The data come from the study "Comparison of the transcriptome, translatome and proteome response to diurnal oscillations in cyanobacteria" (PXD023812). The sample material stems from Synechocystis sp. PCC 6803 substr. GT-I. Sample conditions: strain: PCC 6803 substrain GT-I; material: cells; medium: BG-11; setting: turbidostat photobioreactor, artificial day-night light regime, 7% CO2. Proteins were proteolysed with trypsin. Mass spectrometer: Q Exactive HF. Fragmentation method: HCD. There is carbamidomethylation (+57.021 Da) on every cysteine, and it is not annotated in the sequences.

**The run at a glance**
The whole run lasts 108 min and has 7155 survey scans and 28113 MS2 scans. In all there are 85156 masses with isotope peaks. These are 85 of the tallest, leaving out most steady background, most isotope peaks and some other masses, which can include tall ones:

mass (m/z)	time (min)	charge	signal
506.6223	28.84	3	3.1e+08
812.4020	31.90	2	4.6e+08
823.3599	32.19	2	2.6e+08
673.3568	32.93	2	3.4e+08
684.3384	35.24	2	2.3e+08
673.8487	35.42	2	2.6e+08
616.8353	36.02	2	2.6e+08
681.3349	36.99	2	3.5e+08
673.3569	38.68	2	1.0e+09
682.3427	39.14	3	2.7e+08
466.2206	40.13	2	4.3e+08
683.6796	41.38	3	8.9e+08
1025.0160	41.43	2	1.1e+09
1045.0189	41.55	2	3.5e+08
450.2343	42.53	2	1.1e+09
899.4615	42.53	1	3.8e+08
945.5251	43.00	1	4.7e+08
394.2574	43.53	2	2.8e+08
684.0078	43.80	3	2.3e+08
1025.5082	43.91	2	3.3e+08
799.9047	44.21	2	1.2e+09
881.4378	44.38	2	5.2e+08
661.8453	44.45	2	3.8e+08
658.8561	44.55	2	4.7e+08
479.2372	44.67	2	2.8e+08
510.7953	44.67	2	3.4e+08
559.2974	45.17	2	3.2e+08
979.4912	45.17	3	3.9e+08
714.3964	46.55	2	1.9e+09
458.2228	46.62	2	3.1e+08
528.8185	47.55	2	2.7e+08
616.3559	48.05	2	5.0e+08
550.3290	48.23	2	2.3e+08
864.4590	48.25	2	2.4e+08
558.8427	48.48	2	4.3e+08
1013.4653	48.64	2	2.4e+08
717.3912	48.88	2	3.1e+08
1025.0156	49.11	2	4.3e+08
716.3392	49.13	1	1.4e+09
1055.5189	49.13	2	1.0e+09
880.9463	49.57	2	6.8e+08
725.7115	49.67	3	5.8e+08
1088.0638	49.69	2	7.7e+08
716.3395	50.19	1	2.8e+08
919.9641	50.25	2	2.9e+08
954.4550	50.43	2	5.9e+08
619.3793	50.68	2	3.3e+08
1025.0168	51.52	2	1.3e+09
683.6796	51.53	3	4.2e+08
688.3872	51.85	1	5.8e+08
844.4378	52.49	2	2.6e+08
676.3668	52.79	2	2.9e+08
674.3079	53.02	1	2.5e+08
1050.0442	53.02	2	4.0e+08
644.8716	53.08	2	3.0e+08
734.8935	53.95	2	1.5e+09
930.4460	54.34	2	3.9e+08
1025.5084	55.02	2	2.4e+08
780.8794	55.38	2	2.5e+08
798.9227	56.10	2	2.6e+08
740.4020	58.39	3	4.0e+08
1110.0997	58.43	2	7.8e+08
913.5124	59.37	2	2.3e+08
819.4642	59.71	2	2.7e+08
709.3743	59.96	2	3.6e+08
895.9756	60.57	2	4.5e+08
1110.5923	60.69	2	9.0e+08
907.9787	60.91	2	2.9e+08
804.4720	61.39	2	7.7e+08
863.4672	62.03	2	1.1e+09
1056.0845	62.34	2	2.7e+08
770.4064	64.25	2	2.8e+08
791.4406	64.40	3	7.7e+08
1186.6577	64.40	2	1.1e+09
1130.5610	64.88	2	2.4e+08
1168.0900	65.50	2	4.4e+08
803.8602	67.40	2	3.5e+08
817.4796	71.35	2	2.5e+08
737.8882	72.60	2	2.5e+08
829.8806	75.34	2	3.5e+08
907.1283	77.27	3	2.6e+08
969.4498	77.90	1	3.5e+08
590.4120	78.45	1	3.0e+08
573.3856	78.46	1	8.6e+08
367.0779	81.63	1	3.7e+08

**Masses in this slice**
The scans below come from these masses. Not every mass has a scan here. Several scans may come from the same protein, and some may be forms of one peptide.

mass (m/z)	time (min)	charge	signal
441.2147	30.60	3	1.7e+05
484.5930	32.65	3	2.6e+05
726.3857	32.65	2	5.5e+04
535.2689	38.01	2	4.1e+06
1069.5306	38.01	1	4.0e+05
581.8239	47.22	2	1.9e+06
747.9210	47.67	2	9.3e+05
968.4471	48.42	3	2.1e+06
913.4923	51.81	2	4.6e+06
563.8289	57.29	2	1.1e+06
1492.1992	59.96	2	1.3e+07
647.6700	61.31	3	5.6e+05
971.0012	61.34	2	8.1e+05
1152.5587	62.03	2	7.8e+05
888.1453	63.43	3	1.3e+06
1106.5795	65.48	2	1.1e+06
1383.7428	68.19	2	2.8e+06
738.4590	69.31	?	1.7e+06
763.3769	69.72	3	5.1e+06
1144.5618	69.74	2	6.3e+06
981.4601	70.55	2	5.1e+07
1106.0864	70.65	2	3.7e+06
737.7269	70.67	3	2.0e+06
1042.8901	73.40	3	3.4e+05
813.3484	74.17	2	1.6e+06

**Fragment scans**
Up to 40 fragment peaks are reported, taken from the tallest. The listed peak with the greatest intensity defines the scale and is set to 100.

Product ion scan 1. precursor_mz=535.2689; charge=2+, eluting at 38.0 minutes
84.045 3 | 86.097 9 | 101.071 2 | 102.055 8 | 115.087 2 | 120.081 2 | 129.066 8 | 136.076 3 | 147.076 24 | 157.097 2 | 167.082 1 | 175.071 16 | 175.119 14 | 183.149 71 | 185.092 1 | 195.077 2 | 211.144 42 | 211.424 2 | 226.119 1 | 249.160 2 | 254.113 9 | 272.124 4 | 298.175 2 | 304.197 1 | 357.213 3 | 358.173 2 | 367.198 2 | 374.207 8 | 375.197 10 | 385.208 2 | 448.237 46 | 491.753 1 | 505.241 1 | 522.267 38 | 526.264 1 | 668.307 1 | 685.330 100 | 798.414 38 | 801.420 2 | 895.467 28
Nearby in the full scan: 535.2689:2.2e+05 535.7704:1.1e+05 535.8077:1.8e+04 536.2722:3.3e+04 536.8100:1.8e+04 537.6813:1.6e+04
Sequence: SSPLYFAER 0.99
From: Tryptophan synthase beta chain (trpB, Q59992)
Marked peaks:
mz,ion
175.119,y1
375.197,y3
522.267,y4
685.330,y5
798.414,y6
895.467,y7
448.237,y7^2
491.753,y8^2
175.071,b2
272.124,b3
385.208,b4
358.173,y3-17
505.241,y4-17
668.307,y5-17
254.113,b3-18
367.198,b4-18
147.076,a2
357.213,a4
526.264,p-18^2
157.097,internal-SP-28
167.082,internal-SP-18
183.149,internal-PL-28
185.092,internal-SP
211.144,internal-PL
298.175,internal-SPL
374.207,internal-PLY
84.045,immonium E-18
86.097,immonium L/I
102.055,immonium E
120.081,immonium F
136.076,immonium Y

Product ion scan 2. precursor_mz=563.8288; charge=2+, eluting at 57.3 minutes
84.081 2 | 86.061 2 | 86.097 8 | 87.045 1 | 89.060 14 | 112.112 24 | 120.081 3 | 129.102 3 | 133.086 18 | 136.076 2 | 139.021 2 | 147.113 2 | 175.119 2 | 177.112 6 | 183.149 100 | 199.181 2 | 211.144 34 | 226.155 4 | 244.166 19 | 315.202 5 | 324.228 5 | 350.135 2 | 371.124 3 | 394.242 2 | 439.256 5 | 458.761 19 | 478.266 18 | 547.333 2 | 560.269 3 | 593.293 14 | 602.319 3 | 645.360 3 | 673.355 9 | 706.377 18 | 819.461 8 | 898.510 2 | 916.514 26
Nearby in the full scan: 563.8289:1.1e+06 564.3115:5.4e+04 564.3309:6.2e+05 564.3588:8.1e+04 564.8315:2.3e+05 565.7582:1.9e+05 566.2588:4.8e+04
Sequence: IPPAKPGGHPR 0.35
From: Transposase (sll1791, P73333), if the peptide is right
Marked peaks:
mz,ion
175.119,y1
819.461,y8
916.514,y9
458.761,y9^2
211.144,b2
183.149,a2
226.155,internal-KP
84.081,immonium K-17
86.097,immonium L/I

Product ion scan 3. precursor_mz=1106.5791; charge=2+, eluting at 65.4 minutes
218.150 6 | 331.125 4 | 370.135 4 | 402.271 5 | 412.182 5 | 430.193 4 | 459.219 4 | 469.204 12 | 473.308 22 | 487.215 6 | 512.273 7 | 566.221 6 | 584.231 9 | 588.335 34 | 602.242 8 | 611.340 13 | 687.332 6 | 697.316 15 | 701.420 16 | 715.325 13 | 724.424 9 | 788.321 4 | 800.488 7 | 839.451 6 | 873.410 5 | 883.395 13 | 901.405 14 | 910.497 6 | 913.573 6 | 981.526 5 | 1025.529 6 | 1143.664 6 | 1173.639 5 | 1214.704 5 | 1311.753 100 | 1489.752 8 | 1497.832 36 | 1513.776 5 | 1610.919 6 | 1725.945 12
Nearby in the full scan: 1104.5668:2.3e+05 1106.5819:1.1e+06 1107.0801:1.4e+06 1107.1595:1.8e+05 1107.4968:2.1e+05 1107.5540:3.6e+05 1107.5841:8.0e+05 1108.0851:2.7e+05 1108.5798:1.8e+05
Sequence: GDGTGVDIWPATELVIN(deam)AAIAK 0.99
From: Isocitrate dehydrogenase [NADP] (icd, P80046)
Marked peaks:
mz,ion
218.150,y2
402.271,y4
473.308,y5
588.335,y6
701.420,y7
800.488,y8
913.573,y9
1143.664,y11
1214.704,y12
1311.753,y13
1497.832,y14
1610.919,y15
1725.945,y16
331.125,b4
487.215,b6
602.242,b7
715.325,b8
901.405,b9
370.135,b5-18
469.204,b6-18
584.231,b7-18
697.316,b8-18
883.395,b9-18
459.219,a6
687.332,a8
873.410,a9
512.273,internal-PATEL
611.340,internal-PATELV

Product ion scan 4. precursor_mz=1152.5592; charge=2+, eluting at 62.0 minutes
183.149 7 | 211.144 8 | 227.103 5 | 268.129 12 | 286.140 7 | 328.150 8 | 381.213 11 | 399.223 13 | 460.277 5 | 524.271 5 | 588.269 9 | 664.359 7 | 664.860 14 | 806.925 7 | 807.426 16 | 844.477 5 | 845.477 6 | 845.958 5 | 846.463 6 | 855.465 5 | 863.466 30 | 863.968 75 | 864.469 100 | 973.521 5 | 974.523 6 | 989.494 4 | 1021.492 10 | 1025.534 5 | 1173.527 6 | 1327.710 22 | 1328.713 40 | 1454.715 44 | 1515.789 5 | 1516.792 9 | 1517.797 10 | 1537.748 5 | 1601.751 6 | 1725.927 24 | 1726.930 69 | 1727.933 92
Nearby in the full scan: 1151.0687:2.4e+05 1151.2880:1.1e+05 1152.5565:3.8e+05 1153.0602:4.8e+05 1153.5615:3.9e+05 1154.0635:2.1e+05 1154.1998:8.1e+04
Sequence: YVPETLM(ox)PALTELEEAYYR 0.60
From: Tryptophan synthase beta chain (trpB, Q59992), if the peptide is right
Marked peaks:
mz,ion
1173.527,y9
1454.715,y12
1601.751,y13
1021.492,y17^2
1537.748,y13-64
989.494,y17-64^2

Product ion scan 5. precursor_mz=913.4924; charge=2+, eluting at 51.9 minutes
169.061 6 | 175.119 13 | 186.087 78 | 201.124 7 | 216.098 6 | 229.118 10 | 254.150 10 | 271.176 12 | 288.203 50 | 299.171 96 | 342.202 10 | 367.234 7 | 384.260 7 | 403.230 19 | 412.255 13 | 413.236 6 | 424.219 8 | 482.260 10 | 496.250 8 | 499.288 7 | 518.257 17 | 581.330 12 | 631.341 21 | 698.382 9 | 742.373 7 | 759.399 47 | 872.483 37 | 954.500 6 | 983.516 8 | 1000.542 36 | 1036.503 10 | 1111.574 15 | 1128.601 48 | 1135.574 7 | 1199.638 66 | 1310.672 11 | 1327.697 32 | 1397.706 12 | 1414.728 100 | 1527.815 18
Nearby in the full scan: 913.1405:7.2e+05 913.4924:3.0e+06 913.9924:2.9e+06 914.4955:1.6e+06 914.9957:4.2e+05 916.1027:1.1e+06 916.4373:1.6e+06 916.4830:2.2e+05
Sequence: ANLLSQAQQIQLDDLR 0.99
From: Methylthioribose-1-phosphate isomerase (mtnA, P74497)
Marked peaks:
mz,ion
175.119,y1
288.203,y2
403.230,y3
518.257,y4
631.341,y5
759.399,y6
872.483,y7
1000.542,y8
1128.601,y9
1199.638,y10
1327.697,y11
1414.728,y12
1527.815,y13
186.087,b2
299.171,b3
412.255,b4
499.288,b5
698.382,b7
954.500,b9
742.373,y6-17
983.516,y8-17
1111.574,y9-17
1310.672,y11-17
1397.706,y12-17
169.061,b2-17
482.260,b5-17
271.176,a3
384.260,a4
201.124,internal-LS
216.098,internal-SQ
229.118,internal-LD

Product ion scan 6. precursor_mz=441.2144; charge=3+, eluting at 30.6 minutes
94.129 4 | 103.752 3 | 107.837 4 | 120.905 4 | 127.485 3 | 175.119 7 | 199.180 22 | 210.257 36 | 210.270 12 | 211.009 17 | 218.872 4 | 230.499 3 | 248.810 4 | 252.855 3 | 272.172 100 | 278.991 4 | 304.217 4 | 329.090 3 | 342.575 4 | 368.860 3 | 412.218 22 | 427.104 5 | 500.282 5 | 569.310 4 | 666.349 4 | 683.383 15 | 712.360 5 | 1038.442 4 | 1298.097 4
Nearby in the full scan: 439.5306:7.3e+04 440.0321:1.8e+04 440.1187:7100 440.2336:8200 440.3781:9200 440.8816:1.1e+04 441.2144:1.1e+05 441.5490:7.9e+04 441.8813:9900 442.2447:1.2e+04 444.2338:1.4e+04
Sequence: none found

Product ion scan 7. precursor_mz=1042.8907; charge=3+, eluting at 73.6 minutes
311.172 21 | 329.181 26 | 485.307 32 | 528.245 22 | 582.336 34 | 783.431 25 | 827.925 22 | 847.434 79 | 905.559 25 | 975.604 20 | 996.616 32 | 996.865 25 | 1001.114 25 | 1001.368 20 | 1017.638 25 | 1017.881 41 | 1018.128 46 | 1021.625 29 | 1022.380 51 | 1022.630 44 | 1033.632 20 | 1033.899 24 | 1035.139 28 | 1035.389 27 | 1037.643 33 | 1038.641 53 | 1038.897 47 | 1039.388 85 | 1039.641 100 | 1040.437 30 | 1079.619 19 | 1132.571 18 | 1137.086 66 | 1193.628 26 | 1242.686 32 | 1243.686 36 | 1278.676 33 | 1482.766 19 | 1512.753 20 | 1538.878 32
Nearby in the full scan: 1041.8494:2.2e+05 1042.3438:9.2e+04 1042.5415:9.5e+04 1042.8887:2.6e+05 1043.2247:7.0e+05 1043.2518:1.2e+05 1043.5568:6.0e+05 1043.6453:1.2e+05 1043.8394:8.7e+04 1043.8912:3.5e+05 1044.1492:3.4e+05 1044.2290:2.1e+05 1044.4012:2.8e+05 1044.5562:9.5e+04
Sequence: LSQLEGIIPALETAHAFAYLETLCPQLK 0.60
From: Tryptophan synthase beta chain (trpB, Q59992), if the peptide is right
Marked peaks:
mz,ion
485.307,y4
1482.766,y12
1137.086,y20^2
1193.628,y21^2
1278.676,y23^2
329.181,b3
311.172,b3-18

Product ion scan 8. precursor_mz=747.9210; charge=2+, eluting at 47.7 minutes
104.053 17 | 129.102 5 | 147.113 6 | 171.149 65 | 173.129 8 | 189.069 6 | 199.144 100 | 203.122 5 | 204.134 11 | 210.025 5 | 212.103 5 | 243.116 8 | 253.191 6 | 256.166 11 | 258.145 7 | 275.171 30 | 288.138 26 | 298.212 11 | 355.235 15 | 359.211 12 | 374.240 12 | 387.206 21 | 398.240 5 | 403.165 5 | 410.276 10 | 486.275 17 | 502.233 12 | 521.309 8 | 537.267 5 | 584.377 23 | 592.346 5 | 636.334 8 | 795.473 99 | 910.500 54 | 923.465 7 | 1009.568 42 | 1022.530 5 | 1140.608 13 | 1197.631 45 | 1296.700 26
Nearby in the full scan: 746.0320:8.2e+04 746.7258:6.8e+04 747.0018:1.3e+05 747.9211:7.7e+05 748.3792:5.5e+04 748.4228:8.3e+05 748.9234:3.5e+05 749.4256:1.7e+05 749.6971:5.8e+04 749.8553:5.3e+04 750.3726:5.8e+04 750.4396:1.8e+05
Sequence: VVVGMVDPNPLVAGK 0.99
From: Riboflavin biosynthesis protein RibD (ribD, Q55158)
Marked peaks:
mz,ion
147.113,y1
204.134,y2
275.171,y3
374.240,y4
584.377,y6
795.473,y8
398.240,y8^2
910.500,y9
1009.568,y10
1140.608,y11
1197.631,y12
1296.700,y13
199.144,b2
298.212,b3
355.235,b4
486.275,b5
129.102,y1-18
258.145,y3-17
171.149,a2
189.069,internal-GM
212.103,internal-PN
256.166,internal-VVG
288.138,internal-VGM
387.206,internal-VVGM
403.165,internal-GMVD
521.309,internal-PNPLV
592.346,internal-PNPLVA
104.053,immonium M

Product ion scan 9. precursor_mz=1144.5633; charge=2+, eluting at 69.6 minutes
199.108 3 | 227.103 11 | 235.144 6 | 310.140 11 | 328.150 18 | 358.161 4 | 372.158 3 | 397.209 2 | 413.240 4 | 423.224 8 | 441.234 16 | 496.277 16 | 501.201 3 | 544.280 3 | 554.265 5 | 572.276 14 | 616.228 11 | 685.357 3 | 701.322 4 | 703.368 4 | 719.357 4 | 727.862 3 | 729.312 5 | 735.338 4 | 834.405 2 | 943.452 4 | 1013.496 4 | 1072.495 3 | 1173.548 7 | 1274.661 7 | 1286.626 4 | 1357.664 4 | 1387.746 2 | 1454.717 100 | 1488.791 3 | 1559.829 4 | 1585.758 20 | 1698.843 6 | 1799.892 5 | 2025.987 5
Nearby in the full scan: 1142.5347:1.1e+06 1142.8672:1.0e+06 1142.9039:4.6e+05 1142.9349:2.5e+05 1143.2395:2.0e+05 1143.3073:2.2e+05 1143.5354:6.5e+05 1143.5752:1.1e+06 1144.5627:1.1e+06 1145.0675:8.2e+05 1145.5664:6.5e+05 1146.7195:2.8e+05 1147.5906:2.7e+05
Sequence: YVPETLMPALTELEEAYYR 0.99
From: Tryptophan synthase beta chain (trpB, Q59992)
Marked peaks:
mz,ion
701.322,y5
943.452,y7
1072.495,y8
1173.548,y9
1286.626,y10
1357.664,y11
1454.717,y12
727.862,y12^2
1585.758,y13
1698.843,y14
1799.892,y15
2025.987,y17
1013.496,y17^2
703.368,b6
834.405,b7
685.357,b6-18
235.144,a2
199.108,internal-PE-28
227.103,internal-PE
310.140,internal-PET-18
328.150,internal-PET
441.234,internal-PETL
572.276,internal-PETLM

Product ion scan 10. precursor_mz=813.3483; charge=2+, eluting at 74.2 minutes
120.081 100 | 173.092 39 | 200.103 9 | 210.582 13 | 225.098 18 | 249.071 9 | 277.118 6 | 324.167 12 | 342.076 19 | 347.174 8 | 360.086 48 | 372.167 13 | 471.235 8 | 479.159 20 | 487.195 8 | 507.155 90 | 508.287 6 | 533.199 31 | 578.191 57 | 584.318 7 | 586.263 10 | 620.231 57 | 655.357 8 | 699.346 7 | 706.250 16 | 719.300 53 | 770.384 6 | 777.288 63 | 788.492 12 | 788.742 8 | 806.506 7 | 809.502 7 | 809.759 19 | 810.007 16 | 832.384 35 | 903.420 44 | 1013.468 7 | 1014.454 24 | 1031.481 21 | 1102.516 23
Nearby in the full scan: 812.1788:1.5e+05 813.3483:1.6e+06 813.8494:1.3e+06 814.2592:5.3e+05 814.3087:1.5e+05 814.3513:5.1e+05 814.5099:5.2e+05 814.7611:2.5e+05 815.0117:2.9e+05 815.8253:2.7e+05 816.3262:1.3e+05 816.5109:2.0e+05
Sequence: CSEFAQAIVSHFDD 0.99
From: Isocitrate dehydrogenase [NADP] (icd, P80046)
Marked peaks:
mz,ion
249.071,y2
533.199,y4
620.231,y5
719.300,y6
832.384,y7
903.420,y8
1031.481,y9
1102.516,y10
1013.468,y9-18
1014.454,y9-17
706.250,b6-17
777.288,b7-17
200.103,internal-AQ
225.098,internal-SH
277.118,internal-EF
324.167,internal-VSH
347.174,internal-FAQ
372.167,internal-SHF
471.235,internal-VSHF
487.195,internal-SHFD
120.081,immonium F

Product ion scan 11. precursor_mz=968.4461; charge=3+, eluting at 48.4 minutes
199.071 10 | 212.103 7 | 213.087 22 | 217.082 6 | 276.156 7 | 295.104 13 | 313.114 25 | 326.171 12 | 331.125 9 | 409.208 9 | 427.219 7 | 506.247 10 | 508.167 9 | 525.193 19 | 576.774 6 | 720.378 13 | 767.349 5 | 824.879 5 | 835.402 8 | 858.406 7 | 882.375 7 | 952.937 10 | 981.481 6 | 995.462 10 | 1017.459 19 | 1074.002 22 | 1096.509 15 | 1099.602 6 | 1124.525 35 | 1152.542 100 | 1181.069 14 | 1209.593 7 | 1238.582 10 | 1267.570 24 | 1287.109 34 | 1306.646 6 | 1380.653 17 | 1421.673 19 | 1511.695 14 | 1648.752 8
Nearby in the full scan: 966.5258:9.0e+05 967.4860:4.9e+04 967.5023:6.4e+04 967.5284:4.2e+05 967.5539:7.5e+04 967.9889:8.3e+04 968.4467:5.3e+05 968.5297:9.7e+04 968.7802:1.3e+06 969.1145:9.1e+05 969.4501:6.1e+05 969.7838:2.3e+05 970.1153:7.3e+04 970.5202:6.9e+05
Sequence: ESNPDLTIEANAHMIDPGYDTLTEEK 0.99
From: Isocitrate dehydrogenase [NADP] (icd, P80046)
Marked peaks:
mz,ion
276.156,y2
506.247,y4
720.378,y6
835.402,y7
1152.542,y10
576.774,y10^2
1267.570,y11
1380.653,y12
1511.695,y13
1648.752,y14
824.879,y14^2
952.937,y17^2
1017.459,y18^2
1074.002,y19^2
1124.525,y20^2
1181.069,y21^2
1238.582,y22^2
1287.109,y23^2
858.406,y23^3
217.082,b2
331.125,b3
199.071,b2-18
313.114,b3-18
525.193,b5-18
212.103,internal-NP
213.087,internal-PD
326.171,internal-PDL
427.219,internal-PDLT

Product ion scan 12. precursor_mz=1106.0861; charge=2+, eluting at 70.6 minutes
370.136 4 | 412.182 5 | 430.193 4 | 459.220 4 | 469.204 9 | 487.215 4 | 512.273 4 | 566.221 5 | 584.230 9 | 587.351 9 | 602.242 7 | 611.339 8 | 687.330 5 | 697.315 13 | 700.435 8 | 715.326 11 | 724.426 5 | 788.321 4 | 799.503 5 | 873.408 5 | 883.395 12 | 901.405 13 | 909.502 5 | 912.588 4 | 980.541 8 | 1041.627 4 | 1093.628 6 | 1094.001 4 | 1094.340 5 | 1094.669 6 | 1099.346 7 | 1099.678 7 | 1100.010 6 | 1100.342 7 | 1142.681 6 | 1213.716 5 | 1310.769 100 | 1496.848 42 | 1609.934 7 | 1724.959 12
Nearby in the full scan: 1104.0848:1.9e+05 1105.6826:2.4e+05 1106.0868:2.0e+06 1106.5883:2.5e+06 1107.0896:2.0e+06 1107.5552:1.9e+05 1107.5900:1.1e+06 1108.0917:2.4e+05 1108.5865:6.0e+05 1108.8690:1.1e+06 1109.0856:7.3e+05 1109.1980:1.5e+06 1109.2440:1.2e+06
Compared with scan 3, the neutral mass is about 0.99 Da lighter. Recurring here: scan 3's b6, b7, b8 and b9. Moved by the same mass: scan 3's y6 to 587.351, y7 to 700.435, y8 to 799.503, y9 to 912.588, y11 to 1142.681.
Sequence: GDGTGVDIWPATELVINAAIAK 0.99
From: Isocitrate dehydrogenase [NADP] (icd, P80046)
Marked peaks:
mz,ion
587.351,y6
700.435,y7
799.503,y8
912.588,y9
1041.627,y10
1142.681,y11
1213.716,y12
1310.769,y13
1496.848,y14
1609.934,y15
1724.959,y16
487.215,b6
602.242,b7
715.326,b8
901.405,b9
370.136,b5-18
469.204,b6-18
584.230,b7-18
697.315,b8-18
883.395,b9-18
459.220,a6
687.330,a8
873.408,a9
512.273,internal-PATEL
611.339,internal-PATELV

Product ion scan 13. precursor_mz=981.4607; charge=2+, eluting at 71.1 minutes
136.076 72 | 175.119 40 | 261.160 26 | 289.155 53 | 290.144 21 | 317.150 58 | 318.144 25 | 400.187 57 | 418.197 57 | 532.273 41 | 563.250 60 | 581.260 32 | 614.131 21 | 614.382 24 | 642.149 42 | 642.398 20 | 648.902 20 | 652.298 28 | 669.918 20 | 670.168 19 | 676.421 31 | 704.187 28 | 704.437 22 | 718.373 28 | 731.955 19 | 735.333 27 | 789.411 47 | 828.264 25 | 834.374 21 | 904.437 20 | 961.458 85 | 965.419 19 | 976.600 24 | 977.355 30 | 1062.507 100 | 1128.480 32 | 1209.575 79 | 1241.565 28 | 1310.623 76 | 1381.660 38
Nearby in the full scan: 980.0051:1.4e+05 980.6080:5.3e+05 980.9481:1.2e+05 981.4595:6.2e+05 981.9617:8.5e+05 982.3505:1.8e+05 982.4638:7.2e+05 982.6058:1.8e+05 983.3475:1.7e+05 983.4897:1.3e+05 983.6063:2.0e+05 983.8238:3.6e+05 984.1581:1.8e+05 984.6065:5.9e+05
Sequence: FGLECIIYMGVQDMER selected as M+1 0.80
From: Tryptophan synthase beta chain (trpB, Q59992), if the peptide is right
Marked peaks:
mz,ion
175.119,y1
834.374,y7
965.419,y8
1128.480,y9
1241.565,y10
136.076,immonium Y

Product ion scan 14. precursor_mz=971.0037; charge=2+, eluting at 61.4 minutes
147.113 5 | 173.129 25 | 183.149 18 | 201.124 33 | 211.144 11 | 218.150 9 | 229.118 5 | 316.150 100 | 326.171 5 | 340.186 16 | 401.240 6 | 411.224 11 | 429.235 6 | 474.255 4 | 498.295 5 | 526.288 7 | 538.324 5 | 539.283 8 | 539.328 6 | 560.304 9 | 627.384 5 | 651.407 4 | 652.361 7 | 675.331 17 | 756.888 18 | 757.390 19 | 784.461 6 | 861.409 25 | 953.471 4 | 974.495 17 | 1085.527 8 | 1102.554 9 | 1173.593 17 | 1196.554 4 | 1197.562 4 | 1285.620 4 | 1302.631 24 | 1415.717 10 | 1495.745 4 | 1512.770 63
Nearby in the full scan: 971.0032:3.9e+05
Sequence: SLDLPIEAQLWDQDVAK 0.99
From: Riboflavin biosynthesis protein RibD (ribD, Q55158)
Marked peaks:
mz,ion
147.113,y1
218.150,y2
560.304,y5
675.331,y6
861.409,y7
974.495,y8
1102.554,y9
1173.593,y10
1302.631,y11
1415.717,y12
1512.770,y13
756.888,y13^2
201.124,b2
316.150,b3
429.235,b4
526.288,b5
1085.527,y9-17
1495.745,y13-17
411.224,b4-18
173.129,a2
401.240,a4
498.295,a5
183.149,internal-LP-28
211.144,internal-LP
229.118,internal-LD
326.171,internal-DLP
340.186,internal-PIE
539.283,internal-PIEAQ
757.390,y13^2+i

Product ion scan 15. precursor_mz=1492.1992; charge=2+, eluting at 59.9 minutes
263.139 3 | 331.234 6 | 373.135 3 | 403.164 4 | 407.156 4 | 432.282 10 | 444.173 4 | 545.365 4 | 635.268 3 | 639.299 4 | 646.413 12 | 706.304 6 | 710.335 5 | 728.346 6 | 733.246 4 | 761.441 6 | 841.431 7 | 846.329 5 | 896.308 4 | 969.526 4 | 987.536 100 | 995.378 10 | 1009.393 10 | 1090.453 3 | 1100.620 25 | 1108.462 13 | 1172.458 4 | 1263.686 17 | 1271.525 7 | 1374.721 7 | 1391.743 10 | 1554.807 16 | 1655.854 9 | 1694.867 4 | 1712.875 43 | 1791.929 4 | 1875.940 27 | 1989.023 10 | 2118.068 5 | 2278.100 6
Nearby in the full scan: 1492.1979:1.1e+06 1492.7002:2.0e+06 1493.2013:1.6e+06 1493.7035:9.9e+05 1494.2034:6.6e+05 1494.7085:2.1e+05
Sequence: no reliable match

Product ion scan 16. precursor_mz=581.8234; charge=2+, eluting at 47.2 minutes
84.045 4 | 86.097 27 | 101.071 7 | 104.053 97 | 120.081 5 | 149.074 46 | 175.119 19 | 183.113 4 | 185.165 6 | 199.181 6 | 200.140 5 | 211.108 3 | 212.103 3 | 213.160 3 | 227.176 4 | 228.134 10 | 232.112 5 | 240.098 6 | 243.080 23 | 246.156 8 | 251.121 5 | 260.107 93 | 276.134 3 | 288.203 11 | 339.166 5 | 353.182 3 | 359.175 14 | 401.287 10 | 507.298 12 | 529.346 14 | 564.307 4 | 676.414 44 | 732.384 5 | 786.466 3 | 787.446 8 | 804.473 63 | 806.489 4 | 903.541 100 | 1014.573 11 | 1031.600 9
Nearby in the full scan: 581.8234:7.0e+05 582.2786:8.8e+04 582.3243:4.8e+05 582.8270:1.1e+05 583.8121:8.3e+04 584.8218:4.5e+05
Sequence: MQVQFQILR 0.99
From: Fumarate reductase iron-sulfur subunit (sdhB, P73723)
Marked peaks:
mz,ion
175.119,y1
288.203,y2
401.287,y3
529.346,y4
676.414,y5
804.473,y6
903.541,y7
1031.600,y8
260.107,b2
359.175,b3
787.446,y6-17
1014.573,y8-17
243.080,b2-17
232.112,a2
199.181,internal-IL-28
200.140,internal-QV-28
227.176,internal-IL
228.134,internal-QV
276.134,internal-QF
84.045,immonium Q-17
86.097,immonium L/I
101.071,immonium Q
104.053,immonium M
120.081,immonium F

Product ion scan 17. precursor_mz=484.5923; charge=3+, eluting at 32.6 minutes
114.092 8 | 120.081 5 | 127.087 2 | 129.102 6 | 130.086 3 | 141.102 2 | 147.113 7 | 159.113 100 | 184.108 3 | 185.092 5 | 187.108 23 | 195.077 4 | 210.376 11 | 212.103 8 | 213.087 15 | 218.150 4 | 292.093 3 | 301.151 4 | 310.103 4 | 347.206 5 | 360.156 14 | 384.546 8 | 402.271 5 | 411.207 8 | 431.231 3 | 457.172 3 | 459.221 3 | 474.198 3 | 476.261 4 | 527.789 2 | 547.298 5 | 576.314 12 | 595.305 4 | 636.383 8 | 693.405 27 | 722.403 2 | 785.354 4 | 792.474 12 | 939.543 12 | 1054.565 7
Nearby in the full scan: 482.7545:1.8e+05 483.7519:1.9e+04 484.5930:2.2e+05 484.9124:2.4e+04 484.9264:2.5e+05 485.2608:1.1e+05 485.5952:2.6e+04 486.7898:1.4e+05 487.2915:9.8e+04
Sequence: SVNPDFVGPHALAK 0.99
From: Fumarate reductase iron-sulfur subunit (sdhB, P73723)
Marked peaks:
mz,ion
147.113,y1
218.150,y2
402.271,y4
636.383,y6
693.405,y7
347.206,y7^2
792.474,y8
939.543,y9
1054.565,y10
527.789,y10^2
576.314,y11^2
384.546,y11^3
187.108,b2
301.151,b3
129.102,y1-18
130.086,y1-17
159.113,a2
184.108,internal-NP-28
185.092,internal-PD-28
212.103,internal-NP
213.087,internal-PD
360.156,internal-PDF
459.221,internal-PDFV
474.198,internal-NPDF
120.081,immonium F

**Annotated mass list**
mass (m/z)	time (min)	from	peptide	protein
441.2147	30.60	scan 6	not assigned	-
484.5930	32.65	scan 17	SVNPDFVGPHALAK	sdhB
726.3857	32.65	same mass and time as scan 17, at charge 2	SVNPDFVGPHALAK	sdhB
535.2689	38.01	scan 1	SSPLYFAER	trpB
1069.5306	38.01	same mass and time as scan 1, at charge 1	SSPLYFAER	trpB
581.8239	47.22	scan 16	MQVQFQILR	sdhB
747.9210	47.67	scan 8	VVVGMVDPNPLVAGK	ribD
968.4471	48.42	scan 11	ESNPDLTIEANAHMIDPGYDTLTEEK	icd
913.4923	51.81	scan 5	ANLLSQAQQIQLDDLR	mtnA
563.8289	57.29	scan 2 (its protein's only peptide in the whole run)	IPPAKPGGHPR (only a guess)	Transposase (P73333), if the peptide is right (rests on one peptide)
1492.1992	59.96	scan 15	not assigned	-
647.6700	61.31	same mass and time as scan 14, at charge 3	SLDLPIEAQLWDQDVAK	ribD
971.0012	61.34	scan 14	SLDLPIEAQLWDQDVAK	ribD
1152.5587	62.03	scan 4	YVPETLM(ox)PALTELEEAYYR (uncertain)	trpB, if the peptide is right
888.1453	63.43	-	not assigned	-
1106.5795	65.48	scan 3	GDGTGVDIWPATELVIN(deam)AAIAK	icd
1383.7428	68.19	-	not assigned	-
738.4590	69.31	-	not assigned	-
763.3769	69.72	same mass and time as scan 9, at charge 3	YVPETLMPALTELEEAYYR	trpB
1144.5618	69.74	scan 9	YVPETLMPALTELEEAYYR	trpB
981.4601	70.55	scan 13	FGLECIIYMGVQDMER selected as M+1 (uncertain)	trpB, if the peptide is right
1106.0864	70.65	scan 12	GDGTGVDIWPATELVINAAIAK	icd
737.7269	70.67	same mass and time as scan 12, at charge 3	GDGTGVDIWPATELVINAAIAK	icd
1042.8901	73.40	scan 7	LSQLEGIIPALETAHAFAYLETLCPQLK (uncertain)	trpB, if the peptide is right
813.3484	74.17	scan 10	CSEFAQAIVSHFDD	icd

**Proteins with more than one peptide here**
- Scans 1 and 9: 2 peptides of Tryptophan synthase beta chain (trpB, Q59992). These scans cover residues 28-46 and 68-76 of its 412 residues. Scans 4, 7 and 13 may belong here too.
- Scans 3, 10, 11 and 12: 3 peptides of Isocitrate dehydrogenase [NADP] (icd, P80046). These scans cover residues 34-55, 277-302 and 462-475 of its 475 residues.
- Scans 8 and 14: 2 peptides of Riboflavin biosynthesis protein RibD (ribD, Q55158). These scans cover residues 97-111 and 223-239 of its 368 residues.
- Scans 16 and 17: 2 peptides of Fumarate reductase iron-sulfur subunit (sdhB, P73723). These scans cover residues 1-9 and 168-181 of its 331 residues.